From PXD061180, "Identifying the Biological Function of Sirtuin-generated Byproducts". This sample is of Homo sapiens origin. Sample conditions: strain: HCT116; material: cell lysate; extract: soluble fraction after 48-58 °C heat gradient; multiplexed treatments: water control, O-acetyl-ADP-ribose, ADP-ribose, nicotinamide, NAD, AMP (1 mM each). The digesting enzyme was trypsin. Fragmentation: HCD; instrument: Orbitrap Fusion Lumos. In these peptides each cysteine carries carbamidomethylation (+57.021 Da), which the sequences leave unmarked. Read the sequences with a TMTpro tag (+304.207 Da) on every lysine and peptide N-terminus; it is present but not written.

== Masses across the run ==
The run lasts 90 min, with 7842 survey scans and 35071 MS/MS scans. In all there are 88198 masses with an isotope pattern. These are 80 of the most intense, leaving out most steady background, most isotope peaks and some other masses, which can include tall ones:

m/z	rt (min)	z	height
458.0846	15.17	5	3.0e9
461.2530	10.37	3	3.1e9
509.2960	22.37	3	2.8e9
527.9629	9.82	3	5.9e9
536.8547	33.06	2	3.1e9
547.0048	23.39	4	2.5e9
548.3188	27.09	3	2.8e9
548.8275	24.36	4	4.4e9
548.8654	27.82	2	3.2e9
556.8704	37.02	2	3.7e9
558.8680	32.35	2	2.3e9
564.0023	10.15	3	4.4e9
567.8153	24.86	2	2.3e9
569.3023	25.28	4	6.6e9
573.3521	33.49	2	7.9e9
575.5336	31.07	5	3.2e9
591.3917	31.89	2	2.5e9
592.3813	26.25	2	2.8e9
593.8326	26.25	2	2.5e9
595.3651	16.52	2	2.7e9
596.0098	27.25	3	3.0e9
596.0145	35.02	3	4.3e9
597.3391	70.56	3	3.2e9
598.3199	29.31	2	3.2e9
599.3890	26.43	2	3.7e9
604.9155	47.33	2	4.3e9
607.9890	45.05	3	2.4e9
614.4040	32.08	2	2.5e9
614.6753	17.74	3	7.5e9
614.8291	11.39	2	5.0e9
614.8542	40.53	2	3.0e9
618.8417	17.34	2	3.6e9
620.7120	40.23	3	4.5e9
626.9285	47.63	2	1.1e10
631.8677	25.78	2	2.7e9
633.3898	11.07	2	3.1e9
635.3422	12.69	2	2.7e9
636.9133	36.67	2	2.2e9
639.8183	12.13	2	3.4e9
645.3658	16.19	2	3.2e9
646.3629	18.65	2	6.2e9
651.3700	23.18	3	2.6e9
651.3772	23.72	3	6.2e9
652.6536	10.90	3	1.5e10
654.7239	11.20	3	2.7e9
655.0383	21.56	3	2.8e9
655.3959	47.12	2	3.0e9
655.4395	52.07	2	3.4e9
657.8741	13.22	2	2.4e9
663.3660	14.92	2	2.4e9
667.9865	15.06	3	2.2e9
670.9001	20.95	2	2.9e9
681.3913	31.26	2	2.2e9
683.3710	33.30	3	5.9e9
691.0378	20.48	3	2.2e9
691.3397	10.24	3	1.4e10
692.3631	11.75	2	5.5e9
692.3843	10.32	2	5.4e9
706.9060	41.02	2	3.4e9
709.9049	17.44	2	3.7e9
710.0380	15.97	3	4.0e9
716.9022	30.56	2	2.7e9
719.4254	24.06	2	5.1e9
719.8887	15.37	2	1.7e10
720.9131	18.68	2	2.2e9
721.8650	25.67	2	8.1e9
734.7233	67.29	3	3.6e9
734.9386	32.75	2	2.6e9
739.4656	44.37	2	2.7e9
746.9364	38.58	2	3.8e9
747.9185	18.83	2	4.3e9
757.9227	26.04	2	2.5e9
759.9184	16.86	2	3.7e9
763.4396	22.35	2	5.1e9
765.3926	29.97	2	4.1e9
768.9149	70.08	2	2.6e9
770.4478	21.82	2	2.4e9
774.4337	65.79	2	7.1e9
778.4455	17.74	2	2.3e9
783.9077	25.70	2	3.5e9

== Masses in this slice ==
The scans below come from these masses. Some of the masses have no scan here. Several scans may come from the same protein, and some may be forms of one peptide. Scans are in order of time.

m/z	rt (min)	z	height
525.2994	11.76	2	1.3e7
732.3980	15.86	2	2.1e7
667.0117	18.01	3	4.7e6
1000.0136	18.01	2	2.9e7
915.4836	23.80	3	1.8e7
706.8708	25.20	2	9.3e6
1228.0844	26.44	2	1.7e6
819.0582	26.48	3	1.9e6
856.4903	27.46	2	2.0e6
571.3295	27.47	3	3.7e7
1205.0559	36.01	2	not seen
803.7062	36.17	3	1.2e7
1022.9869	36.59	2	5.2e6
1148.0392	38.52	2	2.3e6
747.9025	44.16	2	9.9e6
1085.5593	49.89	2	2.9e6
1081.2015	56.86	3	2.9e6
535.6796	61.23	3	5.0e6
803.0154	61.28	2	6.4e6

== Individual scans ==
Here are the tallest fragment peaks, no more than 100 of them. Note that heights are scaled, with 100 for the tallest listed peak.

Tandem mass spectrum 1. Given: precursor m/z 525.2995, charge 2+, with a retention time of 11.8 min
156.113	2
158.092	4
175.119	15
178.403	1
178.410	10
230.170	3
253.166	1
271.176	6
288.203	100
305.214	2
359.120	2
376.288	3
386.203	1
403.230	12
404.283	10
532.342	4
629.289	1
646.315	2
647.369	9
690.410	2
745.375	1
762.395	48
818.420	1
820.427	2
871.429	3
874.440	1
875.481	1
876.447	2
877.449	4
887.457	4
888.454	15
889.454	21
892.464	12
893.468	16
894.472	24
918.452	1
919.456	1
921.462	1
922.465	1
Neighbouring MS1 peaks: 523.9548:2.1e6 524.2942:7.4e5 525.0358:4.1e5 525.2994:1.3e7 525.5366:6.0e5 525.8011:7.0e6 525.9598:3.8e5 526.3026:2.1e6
Suggested sequence: VGADDLR 98%
Explained peaks: 175.12: y1, 288.20: y2, 403.23: y3, 646.32: y6, 404.28: b1, 532.34: b3, 647.37: b4, 762.40: b5, 875.48: b6, 158.09: y1-17, 271.18: y2-17, 386.20: y3-17, 629.29: y6-17, 376.29: a1, 359.12: internal GADD, 305.21: whole tag

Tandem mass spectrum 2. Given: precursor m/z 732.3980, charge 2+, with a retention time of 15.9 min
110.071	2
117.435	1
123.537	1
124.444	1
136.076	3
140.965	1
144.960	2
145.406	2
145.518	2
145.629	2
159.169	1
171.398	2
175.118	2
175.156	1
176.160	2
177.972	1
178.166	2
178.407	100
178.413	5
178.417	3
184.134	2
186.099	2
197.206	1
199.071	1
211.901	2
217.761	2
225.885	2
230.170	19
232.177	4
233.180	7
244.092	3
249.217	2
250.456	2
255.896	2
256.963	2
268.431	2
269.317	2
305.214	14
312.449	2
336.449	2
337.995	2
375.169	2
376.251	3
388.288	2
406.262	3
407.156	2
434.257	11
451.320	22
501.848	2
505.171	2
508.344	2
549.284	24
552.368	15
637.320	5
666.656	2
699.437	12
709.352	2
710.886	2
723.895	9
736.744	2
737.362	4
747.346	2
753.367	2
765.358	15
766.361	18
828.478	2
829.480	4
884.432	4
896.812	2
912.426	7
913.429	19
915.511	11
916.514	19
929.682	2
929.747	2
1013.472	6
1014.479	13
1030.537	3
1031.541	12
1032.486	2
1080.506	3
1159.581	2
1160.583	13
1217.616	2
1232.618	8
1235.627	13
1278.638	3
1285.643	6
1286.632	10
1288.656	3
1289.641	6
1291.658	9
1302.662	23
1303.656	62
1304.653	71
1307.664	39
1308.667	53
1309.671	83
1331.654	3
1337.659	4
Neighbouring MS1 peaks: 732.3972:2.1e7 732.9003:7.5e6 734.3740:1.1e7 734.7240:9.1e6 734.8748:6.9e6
Suggested sequence: EDSEFTK 99%
Explained peaks: 451.32: y1, 552.37: y2, 699.44: y3, 828.48: y4, 915.51: y5, 1030.54: y6, 434.26: b1, 549.28: b2, 765.36: b4, 912.43: b5, 1013.47: b6, 747.35: b4-18, 406.26: a1, 737.36: a4, 884.43: a5, 305.21: whole tag

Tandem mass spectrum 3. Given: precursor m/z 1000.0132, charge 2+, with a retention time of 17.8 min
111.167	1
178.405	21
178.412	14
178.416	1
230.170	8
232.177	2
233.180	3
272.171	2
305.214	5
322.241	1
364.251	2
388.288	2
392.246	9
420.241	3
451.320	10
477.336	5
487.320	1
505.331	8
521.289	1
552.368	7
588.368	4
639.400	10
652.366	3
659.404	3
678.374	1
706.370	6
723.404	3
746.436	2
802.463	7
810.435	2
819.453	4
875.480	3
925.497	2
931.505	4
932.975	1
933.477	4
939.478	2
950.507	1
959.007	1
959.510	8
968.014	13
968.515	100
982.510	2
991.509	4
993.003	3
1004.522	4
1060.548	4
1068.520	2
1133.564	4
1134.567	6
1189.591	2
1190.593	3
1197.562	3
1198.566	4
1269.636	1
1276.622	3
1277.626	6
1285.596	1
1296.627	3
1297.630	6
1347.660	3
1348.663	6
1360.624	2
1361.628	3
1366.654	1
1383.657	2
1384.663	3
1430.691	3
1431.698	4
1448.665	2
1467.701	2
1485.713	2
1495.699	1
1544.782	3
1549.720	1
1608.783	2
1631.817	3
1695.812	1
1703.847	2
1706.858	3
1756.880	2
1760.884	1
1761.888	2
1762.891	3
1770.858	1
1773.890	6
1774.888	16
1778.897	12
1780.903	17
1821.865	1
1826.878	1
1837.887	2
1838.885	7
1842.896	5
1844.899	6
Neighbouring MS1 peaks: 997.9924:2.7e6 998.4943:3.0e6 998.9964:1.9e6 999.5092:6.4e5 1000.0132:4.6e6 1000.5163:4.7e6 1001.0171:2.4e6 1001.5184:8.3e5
Suggested sequence: SLM(+15.99)ASEEEYSTK 99%
Explained peaks: 451.32: y1, 552.37: y2, 639.40: y3, 802.46: y4, 931.51: y5, 1060.55: y6, 1189.59: y7, 1276.62: y8, 1347.66: y9, 392.25: b1, 505.33: b2, 652.37: b3, 723.40: b4, 810.44: b5, 939.48: b6, 1068.52: b7, 1197.56: b8, 1360.62: b9, 1430.69: y10-64, 487.32: b2-18, 588.37: b3-64, 659.40: b4-64, 746.44: b5-64, 875.48: b6-64, 1004.52: b7-64, 1133.56: b8-64, 1296.63: b9-64, 1383.66: b10-64, 364.25: a1, 477.34: a2, 968.01: prec-64(2+), 305.21: whole tag, 1134.57: b8-64 M+1, 1361.63: b9 M+1, 1384.66: b10-64 M+1

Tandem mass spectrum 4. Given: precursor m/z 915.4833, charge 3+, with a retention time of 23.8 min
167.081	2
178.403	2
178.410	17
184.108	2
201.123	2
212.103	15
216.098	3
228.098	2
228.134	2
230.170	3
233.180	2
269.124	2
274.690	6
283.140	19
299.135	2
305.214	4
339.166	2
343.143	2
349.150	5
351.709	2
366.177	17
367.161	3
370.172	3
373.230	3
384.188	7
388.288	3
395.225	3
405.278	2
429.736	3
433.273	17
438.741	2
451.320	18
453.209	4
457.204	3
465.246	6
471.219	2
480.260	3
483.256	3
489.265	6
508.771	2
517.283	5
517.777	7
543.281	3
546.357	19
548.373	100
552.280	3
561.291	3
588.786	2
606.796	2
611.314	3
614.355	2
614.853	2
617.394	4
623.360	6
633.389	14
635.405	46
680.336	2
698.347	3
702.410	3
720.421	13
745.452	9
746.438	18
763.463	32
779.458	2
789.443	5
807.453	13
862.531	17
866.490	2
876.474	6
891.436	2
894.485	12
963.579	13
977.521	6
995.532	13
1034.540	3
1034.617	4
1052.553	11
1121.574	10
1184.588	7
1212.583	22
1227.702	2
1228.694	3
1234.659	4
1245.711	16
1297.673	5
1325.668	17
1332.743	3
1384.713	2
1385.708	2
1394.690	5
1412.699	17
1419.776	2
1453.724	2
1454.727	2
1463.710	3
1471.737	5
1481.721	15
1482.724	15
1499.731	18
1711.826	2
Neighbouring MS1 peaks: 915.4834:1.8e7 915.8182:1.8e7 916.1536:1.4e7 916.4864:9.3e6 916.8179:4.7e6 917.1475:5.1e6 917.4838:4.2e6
Suggested sequence: QISSSSTGCLSSPNATVQSPK 99%
Explained peaks: 451.32: y1, 548.37: y2, 274.69: y2(2+), 635.41: y3, 763.46: y4, 862.53: y5, 963.58: y6, 1034.62: y7, 1245.71: y9, 623.36: y9(2+), 1332.74: y10, 1419.78: y11, 433.27: b1, 546.36: b2, 633.39: b3, 720.42: b4, 807.45: b5, 894.49: b6, 995.53: b7, 1052.55: b8, 1212.58: b9, 1325.67: b10, 1412.70: b11, 1499.73: b12, 617.39: y3-18, 745.45: y4-18, 746.44: y4-17, 373.23: y4-18(2+), 1227.70: y9-18, 1228.69: y9-17, 614.36: y9-18(2+), 702.41: b4-18, 789.44: b5-18, 876.47: b6-18, 977.52: b7-18, 1034.54: b8-18, 1394.69: b11-18, 1481.72: b12-18, 405.28: a1, 779.46: a5, 866.49: a6, 1184.59: a9, 1297.67: a10, 1384.71: a11, 1471.74: a12, 184.11: internal PN-28, 201.12: internal IS, 212.10: internal PN, 216.10: internal QS, 228.13: internal VQ, 283.14: internal PNA, 299.14: internal SPN, 370.17: internal SPNA, 384.19: internal PNAT, 483.26: internal PNATV, 611.31: internal PNATVQ, 305.21: whole tag, 614.85: y9-18(2+) M+1, 1385.71: a11 M+1, 1482.72: b12-18 M+1

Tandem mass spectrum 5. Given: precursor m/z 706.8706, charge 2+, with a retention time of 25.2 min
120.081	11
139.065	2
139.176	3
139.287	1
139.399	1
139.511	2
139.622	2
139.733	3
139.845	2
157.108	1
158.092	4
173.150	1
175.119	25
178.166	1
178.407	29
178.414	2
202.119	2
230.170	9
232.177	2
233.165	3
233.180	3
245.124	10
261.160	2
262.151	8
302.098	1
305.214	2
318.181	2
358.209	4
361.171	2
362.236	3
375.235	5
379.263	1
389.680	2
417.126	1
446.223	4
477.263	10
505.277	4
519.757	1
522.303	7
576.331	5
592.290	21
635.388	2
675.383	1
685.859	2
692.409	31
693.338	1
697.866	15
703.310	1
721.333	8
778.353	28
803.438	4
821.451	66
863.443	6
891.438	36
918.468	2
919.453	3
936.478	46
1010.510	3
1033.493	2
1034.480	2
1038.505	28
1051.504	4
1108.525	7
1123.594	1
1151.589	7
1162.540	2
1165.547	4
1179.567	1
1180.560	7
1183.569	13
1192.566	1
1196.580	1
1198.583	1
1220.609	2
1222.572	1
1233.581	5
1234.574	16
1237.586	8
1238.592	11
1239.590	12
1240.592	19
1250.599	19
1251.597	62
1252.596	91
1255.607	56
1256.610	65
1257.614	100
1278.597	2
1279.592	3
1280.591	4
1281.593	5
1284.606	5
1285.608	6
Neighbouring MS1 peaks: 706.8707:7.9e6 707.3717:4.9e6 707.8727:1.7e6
Suggested sequence: GDDEGIFISR 99%
Explained peaks: 175.12: y1, 262.15: y2, 375.24: y3, 522.30: y4, 635.39: y5, 692.41: y6, 821.45: y7, 936.48: y8, 1051.50: y9, 362.24: b1, 477.26: b2, 592.29: b3, 721.33: b4, 778.35: b5, 891.44: b6, 1038.51: b7, 1151.59: b8, 157.11: y1-18, 158.09: y1-17, 245.12: y2-17, 358.21: y3-17, 505.28: y4-17, 675.38: y6-17, 803.44: y7-18, 918.47: y8-18, 919.45: y8-17, 1033.49: y9-18, 1034.48: y9-17, 1220.61: b9-18, 693.34: a4, 863.44: a6, 1010.51: a7, 1123.59: a8, 697.87: prec-18(2+), 302.10: internal DEG, 318.18: internal GIF, 417.13: internal DDEG, 120.08: immonium F, 305.21: whole tag

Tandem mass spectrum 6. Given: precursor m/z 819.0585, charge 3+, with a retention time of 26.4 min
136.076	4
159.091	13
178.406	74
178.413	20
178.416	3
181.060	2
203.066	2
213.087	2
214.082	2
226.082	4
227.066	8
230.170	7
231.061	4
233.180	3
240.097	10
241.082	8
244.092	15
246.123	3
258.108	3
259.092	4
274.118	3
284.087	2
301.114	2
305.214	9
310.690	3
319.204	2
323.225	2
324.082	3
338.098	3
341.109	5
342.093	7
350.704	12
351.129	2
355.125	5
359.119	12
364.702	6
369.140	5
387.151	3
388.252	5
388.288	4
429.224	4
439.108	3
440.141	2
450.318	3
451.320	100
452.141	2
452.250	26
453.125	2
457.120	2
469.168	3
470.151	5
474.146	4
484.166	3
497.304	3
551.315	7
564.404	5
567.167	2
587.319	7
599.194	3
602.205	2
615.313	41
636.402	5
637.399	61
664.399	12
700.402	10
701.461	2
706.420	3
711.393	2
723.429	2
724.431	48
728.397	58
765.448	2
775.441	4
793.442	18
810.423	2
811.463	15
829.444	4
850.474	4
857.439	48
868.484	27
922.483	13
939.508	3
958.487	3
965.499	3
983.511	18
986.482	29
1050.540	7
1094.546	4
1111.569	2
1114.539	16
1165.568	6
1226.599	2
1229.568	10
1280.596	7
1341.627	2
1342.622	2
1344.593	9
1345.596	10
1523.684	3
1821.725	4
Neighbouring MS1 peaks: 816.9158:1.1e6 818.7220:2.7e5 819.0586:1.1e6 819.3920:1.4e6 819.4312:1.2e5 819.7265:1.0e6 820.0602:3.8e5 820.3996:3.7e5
Suggested sequence: M(+15.99)YIEEQDDQDGSSWK 99%
Explained peaks: 451.32: y1, 637.40: y2, 319.20: y2(2+), 724.43: y3, 811.46: y4, 868.48: y5, 983.51: y6, 1111.57: y7, 1226.60: y8, 1341.63: y9, 452.25: b1, 615.31: b2, 728.40: b3, 857.44: b4, 986.48: b5, 1114.54: b6, 1229.57: b7, 1344.59: b8, 310.69: y2-17(2+), 706.42: y3-18, 850.47: y5-18, 965.50: y6-18, 1094.55: y7-17, 551.32: b2-64, 664.40: b3-64, 793.44: b4-64, 922.48: b5-64, 1050.54: b6-64, 1165.57: b7-64, 1280.60: b8-64, 1523.68: b10-64, 587.32: a2, 700.40: a3, 829.44: a4, 958.49: a5, 203.07: internal DD-28, 231.06: internal DD, 240.10: internal EQ-18, 241.08: internal EE-18, 244.09: internal QD, 246.12: internal SW-28, 258.11: internal EQ, 259.09: internal EE, 274.12: internal SW, 301.11: internal QDG, 359.12: internal QDD, 369.14: internal EEQ-18, 387.15: internal EEQ, 474.15: internal DDQD, 136.08: immonium Y, 159.09: immonium W, 305.21: whole tag, 1342.62: y9 M+1, 1345.60: b8 M+1

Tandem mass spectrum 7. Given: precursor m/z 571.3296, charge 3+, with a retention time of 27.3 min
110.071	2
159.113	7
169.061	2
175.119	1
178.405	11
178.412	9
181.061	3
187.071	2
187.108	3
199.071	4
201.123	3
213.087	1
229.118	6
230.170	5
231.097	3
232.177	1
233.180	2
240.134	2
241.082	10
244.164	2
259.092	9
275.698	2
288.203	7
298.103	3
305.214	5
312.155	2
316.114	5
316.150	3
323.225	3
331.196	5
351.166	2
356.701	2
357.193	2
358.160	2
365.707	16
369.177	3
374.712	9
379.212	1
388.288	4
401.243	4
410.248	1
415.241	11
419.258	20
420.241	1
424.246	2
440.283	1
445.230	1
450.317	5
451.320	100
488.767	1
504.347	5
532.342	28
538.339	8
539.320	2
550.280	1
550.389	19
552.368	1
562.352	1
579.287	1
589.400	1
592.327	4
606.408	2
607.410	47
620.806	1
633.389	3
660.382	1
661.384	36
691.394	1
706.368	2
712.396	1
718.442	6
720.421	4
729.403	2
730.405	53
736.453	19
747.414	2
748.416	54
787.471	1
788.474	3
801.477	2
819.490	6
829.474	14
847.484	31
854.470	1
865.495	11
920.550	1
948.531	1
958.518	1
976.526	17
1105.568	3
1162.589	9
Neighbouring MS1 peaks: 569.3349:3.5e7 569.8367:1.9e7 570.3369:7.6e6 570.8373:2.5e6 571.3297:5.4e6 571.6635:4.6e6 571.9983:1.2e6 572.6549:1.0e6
Suggested sequence: NIESVEEGVK 99%
Explained peaks: 451.32: y1, 550.39: y2, 275.70: y2(2+), 607.41: y3, 736.45: y4, 865.50: y5, 419.26: b1, 532.34: b2, 661.38: b3, 748.42: b4, 847.48: b5, 976.53: b6, 1105.57: b7, 1162.59: b8, 589.40: y3-18, 718.44: y4-18, 424.25: y5-18(2+), 730.41: b4-18, 829.47: b5-18, 958.52: b6-18, 504.35: a2, 633.39: a3, 720.42: a4, 819.49: a5, 948.53: a6, 159.11: internal SV-28, 169.06: internal EG-18, 187.07: internal EG, 187.11: internal SV, 201.12: internal VE-28, 229.12: internal VE, 231.10: internal EE-28, 241.08: internal EE-18, 259.09: internal EE, 298.10: internal EEG-18, 316.11: internal EEG, 316.15: internal ESV, 358.16: internal VEE, 305.21: whole tag

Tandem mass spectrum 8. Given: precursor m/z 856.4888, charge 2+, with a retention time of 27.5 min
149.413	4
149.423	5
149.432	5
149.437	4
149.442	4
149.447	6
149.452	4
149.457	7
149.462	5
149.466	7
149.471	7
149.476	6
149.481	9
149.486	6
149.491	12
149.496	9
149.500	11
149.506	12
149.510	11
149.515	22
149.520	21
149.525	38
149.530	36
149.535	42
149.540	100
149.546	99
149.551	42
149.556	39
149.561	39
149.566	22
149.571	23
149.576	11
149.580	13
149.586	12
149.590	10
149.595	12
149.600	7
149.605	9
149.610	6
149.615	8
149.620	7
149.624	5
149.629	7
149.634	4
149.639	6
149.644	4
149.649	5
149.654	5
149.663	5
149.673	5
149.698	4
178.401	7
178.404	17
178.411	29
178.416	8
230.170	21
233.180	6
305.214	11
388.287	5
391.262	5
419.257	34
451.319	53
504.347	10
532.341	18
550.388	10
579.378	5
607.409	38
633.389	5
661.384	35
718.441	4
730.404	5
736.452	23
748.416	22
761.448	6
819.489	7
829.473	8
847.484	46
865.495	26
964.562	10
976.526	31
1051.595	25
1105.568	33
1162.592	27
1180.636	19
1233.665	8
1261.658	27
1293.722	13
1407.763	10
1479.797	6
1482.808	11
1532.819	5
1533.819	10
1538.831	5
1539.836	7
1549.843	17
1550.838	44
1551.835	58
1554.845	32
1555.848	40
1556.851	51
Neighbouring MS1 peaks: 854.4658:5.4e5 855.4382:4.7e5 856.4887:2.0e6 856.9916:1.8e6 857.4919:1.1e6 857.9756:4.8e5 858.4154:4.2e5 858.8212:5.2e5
Same neutral mass as scan 7, at another charge and at about the same time. The peaks in common include scan 7's b6, b7, b8, y1, y2, y3, y4 and y5.
Suggested sequence: NIESVEEGVK 99%
Explained peaks: 451.32: y1, 550.39: y2, 607.41: y3, 736.45: y4, 865.50: y5, 964.56: y6, 1051.60: y7, 1180.64: y8, 1293.72: y9, 419.26: b1, 532.34: b2, 661.38: b3, 748.42: b4, 847.48: b5, 976.53: b6, 1105.57: b7, 1162.59: b8, 1261.66: b9, 718.44: y4-18, 730.40: b4-18, 829.47: b5-18, 391.26: a1, 504.35: a2, 633.39: a3, 819.49: a5, 1233.67: a9, 305.21: whole tag

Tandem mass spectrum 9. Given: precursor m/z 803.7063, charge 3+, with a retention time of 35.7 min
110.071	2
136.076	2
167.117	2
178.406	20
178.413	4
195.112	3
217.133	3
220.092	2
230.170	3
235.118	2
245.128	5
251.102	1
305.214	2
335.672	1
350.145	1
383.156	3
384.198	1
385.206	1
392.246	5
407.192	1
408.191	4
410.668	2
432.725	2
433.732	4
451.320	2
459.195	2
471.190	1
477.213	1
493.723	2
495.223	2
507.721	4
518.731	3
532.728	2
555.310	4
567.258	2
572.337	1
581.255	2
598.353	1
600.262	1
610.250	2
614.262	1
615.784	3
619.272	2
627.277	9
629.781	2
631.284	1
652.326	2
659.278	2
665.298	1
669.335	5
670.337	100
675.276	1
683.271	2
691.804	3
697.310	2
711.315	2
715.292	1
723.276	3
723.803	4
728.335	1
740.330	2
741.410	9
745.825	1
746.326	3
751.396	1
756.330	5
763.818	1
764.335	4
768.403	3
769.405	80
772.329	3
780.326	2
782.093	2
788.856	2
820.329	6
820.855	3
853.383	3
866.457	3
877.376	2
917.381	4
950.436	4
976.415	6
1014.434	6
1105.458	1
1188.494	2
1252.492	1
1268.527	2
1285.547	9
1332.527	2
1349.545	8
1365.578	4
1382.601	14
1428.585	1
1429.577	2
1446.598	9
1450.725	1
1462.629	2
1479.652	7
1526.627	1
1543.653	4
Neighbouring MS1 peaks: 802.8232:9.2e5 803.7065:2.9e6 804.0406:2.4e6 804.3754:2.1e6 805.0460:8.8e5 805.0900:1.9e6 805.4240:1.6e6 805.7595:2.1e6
Suggested sequence: SYDVPPPPM(+15.99)EPDHPFYSN 99%
Explained peaks: 220.09: y2, 383.16: y3, 627.28: y5, 764.34: y6, 976.42: y8, 1105.46: y9, 1252.49: y10, 1349.55: y11, 675.28: y11(2+), 1446.60: y12, 723.80: y12(2+), 1543.65: y13, 772.33: y13(2+), 820.86: y14(2+), 392.25: b1, 555.31: b2, 670.34: b3, 769.41: b4, 866.46: b5, 610.25: y5-17, 746.33: y6-18, 1188.49: y10-64, 1285.55: y11-64, 1332.53: y11-17, 1382.60: y12-64, 1428.59: y12-18, 1429.58: y12-17, 691.80: y12-64(2+), 715.29: y12-17(2+), 1479.65: y13-64, 1526.63: y13-17, 740.33: y13-64(2+), 763.82: y13-17(2+), 788.86: y14-64(2+), 652.33: b3-18, 751.40: b4-18, 741.41: a4, 167.12: internal PP-28, 195.11: internal PP, 217.13: internal PF-28, 235.12: internal HP, 245.13: internal PF, 251.10: internal YS, 350.15: internal PDH, 408.19: internal PFY, 471.19: internal PPM(+15.99)E, 495.22: internal PFYS, 665.30: internal PPPPM(+15.99)E, 683.27: internal PPM(+15.99)EPD, 723.28: internal PM(+15.99)EPDH, 110.07: immonium H, 136.08: immonium Y, 305.21: whole tag

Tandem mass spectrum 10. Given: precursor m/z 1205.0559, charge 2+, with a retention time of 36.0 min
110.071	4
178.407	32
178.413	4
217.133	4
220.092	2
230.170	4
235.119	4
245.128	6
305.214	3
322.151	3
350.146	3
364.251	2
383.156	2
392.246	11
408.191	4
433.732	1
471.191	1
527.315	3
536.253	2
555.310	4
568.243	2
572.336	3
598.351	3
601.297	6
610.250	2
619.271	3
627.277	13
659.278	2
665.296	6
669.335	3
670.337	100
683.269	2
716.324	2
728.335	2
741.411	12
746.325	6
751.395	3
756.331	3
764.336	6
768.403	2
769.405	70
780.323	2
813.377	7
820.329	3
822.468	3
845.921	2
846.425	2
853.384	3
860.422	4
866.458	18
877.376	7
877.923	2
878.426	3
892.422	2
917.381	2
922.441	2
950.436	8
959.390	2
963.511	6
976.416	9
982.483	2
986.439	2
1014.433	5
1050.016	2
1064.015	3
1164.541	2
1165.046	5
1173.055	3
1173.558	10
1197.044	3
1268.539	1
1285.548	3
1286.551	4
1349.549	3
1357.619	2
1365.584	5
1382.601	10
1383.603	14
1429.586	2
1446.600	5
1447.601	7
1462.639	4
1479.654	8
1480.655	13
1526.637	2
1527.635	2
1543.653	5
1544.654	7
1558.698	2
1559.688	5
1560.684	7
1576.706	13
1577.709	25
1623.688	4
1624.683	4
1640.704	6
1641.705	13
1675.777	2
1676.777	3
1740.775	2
Same neutral mass as scan 9, at another charge and at about the same time. The peaks in common include that scan's y2, y3, y5, y6, y8, y11, y12 and y13.
Suggested sequence: SYDVPPPPM(+15.99)EPDHPFYSN 98%
Explained peaks: 220.09: y2, 383.16: y3, 627.28: y5, 764.34: y6, 976.42: y8, 1349.55: y11, 1446.60: y12, 1543.65: y13, 1640.70: y14, 392.25: b1, 555.31: b2, 670.34: b3, 769.41: b4, 866.46: b5, 963.51: b6, 610.25: y5-17, 746.33: y6-18, 959.39: y8-17, 1285.55: y11-64, 1382.60: y12-64, 1479.65: y13-64, 1526.64: y13-17, 1576.71: y14-64, 1623.69: y14-17, 1675.78: y15-64, 751.40: b4-18, 364.25: a1, 527.32: a2, 741.41: a4, 1173.06: prec-64(2+), 217.13: internal PF-28, 235.12: internal HP, 245.13: internal PF, 350.15: internal PDH, 408.19: internal PFY, 471.19: internal PPM(+15.99)E, 536.25: internal PPPPM(+15.99), 568.24: internal PPPM(+15.99)E, 665.30: internal PPPPM(+15.99)E, 683.27: internal PPM(+15.99)EPD, 110.07: immonium H, 305.21: whole tag, 1286.55: y11-64 M+1, 1383.60: y12-64 M+1, 1447.60: y12 M+1, 1480.66: y13-64 M+1, 1527.64: y13-17 M+1, 1544.65: y13 M+1, 1624.68: y14-17 M+1, 1641.71: y14 M+1, 1676.78: y15-64 M+1

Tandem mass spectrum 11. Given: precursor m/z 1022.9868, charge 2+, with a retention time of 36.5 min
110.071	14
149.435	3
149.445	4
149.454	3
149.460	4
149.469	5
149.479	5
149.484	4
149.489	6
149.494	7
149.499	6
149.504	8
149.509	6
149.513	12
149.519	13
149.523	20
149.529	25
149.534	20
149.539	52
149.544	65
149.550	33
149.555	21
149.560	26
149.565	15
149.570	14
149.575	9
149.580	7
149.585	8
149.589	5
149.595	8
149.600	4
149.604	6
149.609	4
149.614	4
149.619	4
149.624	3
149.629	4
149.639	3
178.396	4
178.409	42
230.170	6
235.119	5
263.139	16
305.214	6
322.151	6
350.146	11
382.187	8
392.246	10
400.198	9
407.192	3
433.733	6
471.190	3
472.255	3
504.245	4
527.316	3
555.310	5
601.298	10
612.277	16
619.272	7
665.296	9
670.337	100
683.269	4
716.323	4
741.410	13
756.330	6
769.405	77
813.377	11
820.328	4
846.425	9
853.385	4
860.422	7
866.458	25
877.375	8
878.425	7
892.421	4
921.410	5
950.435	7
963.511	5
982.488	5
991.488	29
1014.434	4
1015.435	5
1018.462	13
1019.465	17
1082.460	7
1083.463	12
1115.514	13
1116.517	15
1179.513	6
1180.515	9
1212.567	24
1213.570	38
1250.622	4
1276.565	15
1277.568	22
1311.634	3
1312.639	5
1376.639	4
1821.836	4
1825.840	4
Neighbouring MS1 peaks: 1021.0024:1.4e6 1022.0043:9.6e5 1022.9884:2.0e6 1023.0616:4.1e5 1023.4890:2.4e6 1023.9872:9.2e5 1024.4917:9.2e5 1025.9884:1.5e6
Compared with scan 9, the neutral mass is about 364.14 Da lighter. The peaks in common include that scan's b1, b2, b3, b4 and b5. Shifted by that mass: scan 9's y5 to 263.14 (y2 here), y6 to 400.20 (y3 here), y8 to 612.28 (y5 here), y12 to 1082.46 (y9 here), y13 to 1179.51 (y10 here).
Suggested sequence: SYDVPPPPM(+15.99)EPDHPF 98%
Explained peaks: 263.14: y2, 400.20: y3, 612.28: y5, 1082.46: y9, 1179.51: y10, 1276.57: y11, 392.25: b1, 555.31: b2, 670.34: b3, 769.41: b4, 866.46: b5, 963.51: b6, 382.19: y3-18, 921.41: y8-64, 1018.46: y9-64, 1115.51: y10-64, 1212.57: y11-64, 1311.63: y12-64, 527.32: a2, 741.41: a4, 350.15: internal PDH, 471.19: internal PPM(+15.99)E, 665.30: internal PPPPM(+15.99)E, 683.27: internal PPM(+15.99)EPD, 110.07: immonium H, 305.21: whole tag, 1019.47: y9-64 M+1, 1116.52: y10-64 M+1, 1277.57: y11 M+1, 1312.64: y12-64 M+1

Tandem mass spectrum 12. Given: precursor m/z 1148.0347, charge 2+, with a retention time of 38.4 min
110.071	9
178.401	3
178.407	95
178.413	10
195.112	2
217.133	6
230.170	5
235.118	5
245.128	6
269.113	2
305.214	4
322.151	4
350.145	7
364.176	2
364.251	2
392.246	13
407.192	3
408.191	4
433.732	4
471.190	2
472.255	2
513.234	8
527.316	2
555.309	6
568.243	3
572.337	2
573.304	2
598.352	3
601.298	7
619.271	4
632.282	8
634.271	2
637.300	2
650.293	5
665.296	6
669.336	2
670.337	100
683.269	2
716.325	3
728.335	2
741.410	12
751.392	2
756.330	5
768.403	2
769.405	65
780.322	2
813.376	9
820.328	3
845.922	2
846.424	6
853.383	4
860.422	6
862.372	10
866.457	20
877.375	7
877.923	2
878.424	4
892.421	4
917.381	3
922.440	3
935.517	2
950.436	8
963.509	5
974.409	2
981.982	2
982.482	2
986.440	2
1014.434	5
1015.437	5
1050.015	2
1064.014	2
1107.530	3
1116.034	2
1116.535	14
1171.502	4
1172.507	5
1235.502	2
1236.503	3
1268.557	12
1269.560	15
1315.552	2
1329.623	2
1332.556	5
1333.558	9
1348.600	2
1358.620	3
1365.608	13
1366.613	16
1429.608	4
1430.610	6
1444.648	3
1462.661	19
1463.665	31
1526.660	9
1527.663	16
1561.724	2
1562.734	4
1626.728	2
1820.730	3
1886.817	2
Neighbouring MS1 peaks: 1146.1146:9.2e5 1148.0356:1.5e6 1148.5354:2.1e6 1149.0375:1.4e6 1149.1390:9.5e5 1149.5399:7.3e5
Compared with scan 9, this peptide measures about 114.04 Da lighter. Recurring here: that scan's b1, b2, b3, b4 and b5. Moved by the same mass: that scan's y3 to 269.11 (y2 here), y5 to 513.23 (y4 here), y6 to 650.29 (y5 here), y8 to 862.37 (y7 here), y11 to 1235.50 (y10 here).
Suggested sequence: SYDVPPPPM(+15.99)EPDHPFYS 99%
Explained peaks: 269.11: y2, 513.23: y4, 650.29: y5, 862.37: y7, 1235.50: y10, 1332.56: y11, 1429.61: y12, 1526.66: y13, 392.25: b1, 555.31: b2, 670.34: b3, 769.41: b4, 866.46: b5, 963.51: b6, 632.28: y5-18, 1171.50: y10-64, 1268.56: y11-64, 1365.61: y12-64, 1462.66: y13-64, 1561.72: y14-64, 751.39: b4-18, 364.25: a1, 527.32: a2, 741.41: a4, 935.52: a6, 1116.03: prec-64(2+), 350.15: internal PDH, 408.19: internal PFY, 471.19: internal PPM(+15.99)E, 568.24: internal PPPM(+15.99)E, 665.30: internal PPPPM(+15.99)E, 683.27: internal PPM(+15.99)EPD, 110.07: immonium H, 305.21: whole tag, 1172.51: y10-64 M+1, 1236.50: y10 M+1, 1269.56: y11-64 M+1, 1366.61: y12-64 M+1, 1430.61: y12 M+1, 1463.67: y13-64 M+1, 1527.66: y13 M+1, 1562.73: y14-64 M+1

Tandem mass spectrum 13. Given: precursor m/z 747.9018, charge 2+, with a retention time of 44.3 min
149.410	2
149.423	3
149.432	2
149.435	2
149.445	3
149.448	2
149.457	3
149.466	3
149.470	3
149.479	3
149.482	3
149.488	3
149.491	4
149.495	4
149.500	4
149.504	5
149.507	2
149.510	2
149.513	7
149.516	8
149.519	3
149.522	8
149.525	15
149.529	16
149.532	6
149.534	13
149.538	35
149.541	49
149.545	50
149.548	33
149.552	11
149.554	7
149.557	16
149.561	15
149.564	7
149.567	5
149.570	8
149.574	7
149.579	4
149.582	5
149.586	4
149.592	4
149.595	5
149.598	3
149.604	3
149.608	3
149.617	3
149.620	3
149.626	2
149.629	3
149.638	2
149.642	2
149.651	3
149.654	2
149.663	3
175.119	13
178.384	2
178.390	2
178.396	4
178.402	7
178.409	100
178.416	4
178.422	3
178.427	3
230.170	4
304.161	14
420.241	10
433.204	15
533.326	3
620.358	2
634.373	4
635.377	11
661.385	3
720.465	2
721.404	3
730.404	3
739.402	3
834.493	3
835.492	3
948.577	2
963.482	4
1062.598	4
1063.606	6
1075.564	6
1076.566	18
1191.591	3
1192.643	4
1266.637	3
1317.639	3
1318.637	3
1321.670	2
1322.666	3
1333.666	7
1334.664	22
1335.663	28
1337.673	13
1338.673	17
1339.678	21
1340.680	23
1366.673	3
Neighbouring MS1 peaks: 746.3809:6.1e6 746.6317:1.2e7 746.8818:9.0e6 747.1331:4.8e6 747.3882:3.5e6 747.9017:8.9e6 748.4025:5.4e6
Suggested sequence: DISTILDEER 90%
Explained peaks: 175.12: y1, 304.16: y2, 433.20: y3, 1075.56: y9, 420.24: b1, 533.33: b2, 620.36: b3, 721.40: b4, 834.49: b5, 1062.60: b7

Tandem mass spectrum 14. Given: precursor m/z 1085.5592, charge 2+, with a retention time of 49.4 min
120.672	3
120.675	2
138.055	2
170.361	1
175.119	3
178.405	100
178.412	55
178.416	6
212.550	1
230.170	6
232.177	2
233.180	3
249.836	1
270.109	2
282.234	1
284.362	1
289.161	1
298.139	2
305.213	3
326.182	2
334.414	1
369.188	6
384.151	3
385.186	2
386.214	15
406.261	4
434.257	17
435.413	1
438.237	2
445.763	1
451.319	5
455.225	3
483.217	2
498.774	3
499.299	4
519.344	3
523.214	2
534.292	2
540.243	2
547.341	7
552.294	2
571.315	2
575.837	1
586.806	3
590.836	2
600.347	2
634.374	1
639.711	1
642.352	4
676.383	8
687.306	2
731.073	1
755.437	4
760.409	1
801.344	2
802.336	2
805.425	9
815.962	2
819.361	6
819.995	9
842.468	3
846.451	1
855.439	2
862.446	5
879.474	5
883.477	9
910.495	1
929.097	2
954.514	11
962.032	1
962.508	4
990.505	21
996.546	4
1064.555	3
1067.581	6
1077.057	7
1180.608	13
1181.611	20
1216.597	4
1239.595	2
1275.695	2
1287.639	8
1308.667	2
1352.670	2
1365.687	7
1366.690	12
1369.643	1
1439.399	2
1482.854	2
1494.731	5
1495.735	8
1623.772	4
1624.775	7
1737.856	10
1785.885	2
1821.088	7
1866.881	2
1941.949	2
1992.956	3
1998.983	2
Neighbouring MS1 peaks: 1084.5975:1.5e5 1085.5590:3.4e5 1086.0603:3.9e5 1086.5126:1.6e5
Suggested sequence: EIEEGQPEAPWTLPGGR 99%
Explained peaks: 175.12: y1, 289.16: y3, 386.21: y4, 499.30: y5, 600.35: y6, 883.48: y8, 954.51: y9, 1180.61: y11, 1308.67: y12, 1365.69: y13, 1494.73: y14, 1623.77: y15, 434.26: b1, 547.34: b2, 676.38: b3, 805.43: b4, 862.45: b5, 990.51: b6, 1216.60: b8, 1287.64: b9, 369.19: y4-17, 1366.69: b10-18, 406.26: a1, 519.34: a2, 962.51: a6, 298.14: internal PEA, 385.19: internal PWT, 305.21: whole tag, 1495.74: y14 M+1, 1624.78: y15 M+1

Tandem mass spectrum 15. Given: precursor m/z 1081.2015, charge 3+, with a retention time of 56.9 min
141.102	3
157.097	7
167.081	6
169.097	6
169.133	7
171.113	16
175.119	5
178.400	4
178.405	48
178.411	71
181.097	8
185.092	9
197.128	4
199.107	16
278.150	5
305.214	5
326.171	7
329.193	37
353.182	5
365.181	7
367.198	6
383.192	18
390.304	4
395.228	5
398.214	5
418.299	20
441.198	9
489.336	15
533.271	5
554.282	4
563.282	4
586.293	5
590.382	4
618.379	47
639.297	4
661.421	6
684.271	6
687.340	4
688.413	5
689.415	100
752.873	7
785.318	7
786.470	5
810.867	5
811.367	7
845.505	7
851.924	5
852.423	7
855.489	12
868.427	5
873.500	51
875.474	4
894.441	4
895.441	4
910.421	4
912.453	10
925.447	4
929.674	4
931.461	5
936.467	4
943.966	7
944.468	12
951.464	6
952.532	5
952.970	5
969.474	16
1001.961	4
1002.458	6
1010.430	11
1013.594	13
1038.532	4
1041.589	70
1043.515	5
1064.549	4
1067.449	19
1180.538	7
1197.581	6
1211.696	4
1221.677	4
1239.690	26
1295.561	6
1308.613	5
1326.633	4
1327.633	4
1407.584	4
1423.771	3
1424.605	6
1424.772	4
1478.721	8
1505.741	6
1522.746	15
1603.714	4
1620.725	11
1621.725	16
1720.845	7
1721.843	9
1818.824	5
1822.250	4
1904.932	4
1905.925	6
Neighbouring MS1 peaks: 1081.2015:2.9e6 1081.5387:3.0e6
Suggested sequence: LAEAPSPAPTPSPTPVEDLGPQTSTS(+79.97)PGR 98%
Explained peaks: 175.12: y1, 329.19: y3, 684.27: y6, 785.32: y7, 1010.43: y9, 1067.45: y10, 1180.54: y11, 1295.56: y12, 1424.61: y13, 1620.73: y15, 810.87: y15(2+), 1818.82: y17, 1001.96: y19(2+), 418.30: b1, 489.34: b2, 618.38: b3, 689.42: b4, 786.47: b5, 873.50: b6, 1041.59: b8, 1239.69: b10, 1423.77: b12, 398.21: y4-98, 586.29: y6-98, 687.34: y7-98, 912.45: y9-98, 969.47: y10-98, 1197.58: y12-98, 1326.63: y13-98, 1407.58: y13-17, 1522.75: y15-98, 1720.85: y17-98, 1904.93: y19-98, 952.97: y19-98(2+), 855.49: b6-18, 1221.68: b10-18, 390.30: a1, 590.38: a3, 661.42: a4, 845.51: a6, 1013.59: a8, 1211.70: a10, 141.10: internal AP-28, 157.10: internal PS-28, 167.08: internal PS-18, 169.10: internal AP, 169.13: internal PV-28, 171.11: internal LG, 181.10: internal PT-18, 185.09: internal PS, 197.13: internal PV, 199.11: internal PT, 326.17: internal PVE, 353.18: internal APSP, 367.20: internal PAPT, 383.19: internal PTPS, 395.23: internal PTPV, 441.20: internal PVED, 554.28: internal PVEDL, 639.30: internal PTPVED, 305.21: whole tag, 811.37: y15(2+) M+1, 1002.46: y19(2+) M+1, 1327.63: y13-98 M+1, 1424.77: b12 M+1, 1621.73: y15 M+1, 1721.84: y17-98 M+1, 1905.93: y19-98 M+1

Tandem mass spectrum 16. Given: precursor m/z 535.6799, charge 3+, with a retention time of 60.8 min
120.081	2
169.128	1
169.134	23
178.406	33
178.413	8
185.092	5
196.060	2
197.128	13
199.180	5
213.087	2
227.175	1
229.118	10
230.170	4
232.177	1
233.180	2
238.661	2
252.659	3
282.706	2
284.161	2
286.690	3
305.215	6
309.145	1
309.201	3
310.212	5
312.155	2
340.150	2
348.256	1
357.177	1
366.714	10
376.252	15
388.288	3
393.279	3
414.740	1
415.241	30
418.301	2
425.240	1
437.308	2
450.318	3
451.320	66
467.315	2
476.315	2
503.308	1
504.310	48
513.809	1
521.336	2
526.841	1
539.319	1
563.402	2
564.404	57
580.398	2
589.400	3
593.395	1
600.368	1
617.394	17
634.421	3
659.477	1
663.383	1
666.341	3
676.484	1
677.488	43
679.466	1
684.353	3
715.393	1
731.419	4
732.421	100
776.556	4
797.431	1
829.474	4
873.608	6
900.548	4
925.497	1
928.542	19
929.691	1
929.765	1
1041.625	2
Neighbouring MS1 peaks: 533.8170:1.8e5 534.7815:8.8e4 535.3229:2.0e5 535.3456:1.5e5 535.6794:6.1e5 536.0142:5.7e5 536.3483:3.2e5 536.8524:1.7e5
Suggested sequence: AQIDPVLLK 99%
Explained peaks: 451.32: y1, 564.40: y2, 282.71: y2(2+), 677.49: y3, 776.56: y4, 873.61: y5, 437.31: y5(2+), 376.25: b1, 504.31: b2, 617.39: b3, 732.42: b4, 829.47: b5, 928.54: b6, 1041.63: b7, 659.48: y3-18, 600.37: b3-17, 715.39: b4-17, 348.26: a1, 476.32: a2, 589.40: a3, 900.55: a6, 169.13: internal PV-28, 185.09: internal DP-28, 197.13: internal PV, 199.18: internal LL-28, 213.09: internal DP, 227.18: internal LL, 229.12: internal ID, 310.21: internal PVL, 312.16: internal DPV, 357.18: internal QID, 425.24: internal IDPV, 305.22: whole tag

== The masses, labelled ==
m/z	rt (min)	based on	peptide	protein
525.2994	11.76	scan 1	VGADDLR	SCRIB
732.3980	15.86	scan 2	EDSEFTK	RSF1
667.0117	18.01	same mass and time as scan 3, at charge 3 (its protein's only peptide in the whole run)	SLM(+15.99)ASEEEYSTK	TPM2 (or a close relative) (rests on one peptide)
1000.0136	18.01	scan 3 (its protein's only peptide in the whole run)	SLM(+15.99)ASEEEYSTK	TPM2 (or a close relative) (rests on one peptide)
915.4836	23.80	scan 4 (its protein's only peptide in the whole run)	QISSSSTGCLSSPNATVQSPK	IVNS1ABP (rests on one peptide)
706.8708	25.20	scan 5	GDDEGIFISR	SCRIB
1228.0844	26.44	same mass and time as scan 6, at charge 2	M(+15.99)YIEEQDDQDGSSWK	RSF1
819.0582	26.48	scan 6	M(+15.99)YIEEQDDQDGSSWK	RSF1
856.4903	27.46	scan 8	NIESVEEGVK	NRBP1
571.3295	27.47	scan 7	NIESVEEGVK	NRBP1
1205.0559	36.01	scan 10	SYDVPPPPM(+15.99)EPDHPFYSN	PGAM4 (or a close relative)
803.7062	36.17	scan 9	SYDVPPPPM(+15.99)EPDHPFYSN	PGAM4 (or a close relative)
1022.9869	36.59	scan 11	SYDVPPPPM(+15.99)EPDHPF	PGAM4 (or a close relative)
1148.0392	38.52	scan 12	SYDVPPPPM(+15.99)EPDHPFYS	PGAM4 (or a close relative)
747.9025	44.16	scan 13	DISTILDEER	RSF1
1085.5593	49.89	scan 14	EIEEGQPEAPWTLPGGR	SCRIB
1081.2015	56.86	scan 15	LAEAPSPAPTPSPTPVEDLGPQTSTS(+79.97)PGR	SCRIB
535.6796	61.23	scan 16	AQIDPVLLK	RSF1
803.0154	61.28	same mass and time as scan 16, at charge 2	AQIDPVLLK	RSF1

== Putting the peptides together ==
- Scans 1, 5, 14 and 15: 4 peptides of Protein scribble homolog (SCRIB, Q14160). These scans cover residues 583-599, 753-762, 1380-1386 and 1536-1564 of its 1655 residues.
- Scans 2, 6, 13 and 16: 4 peptides of Remodeling and spacing factor 1 (RSF1, Q96T23). These scans cover residues 175-189, 207-215, 671-677 and 1062-1071 of its 1441 residues.
- Scans 9, 10, 11 and 12: 3 peptides of Probable phosphoglycerate mutase 4 (PGAM4, Q8N0Y7). These scans cover residues 118-135 of its 254 residues. Each could also come from a close relative.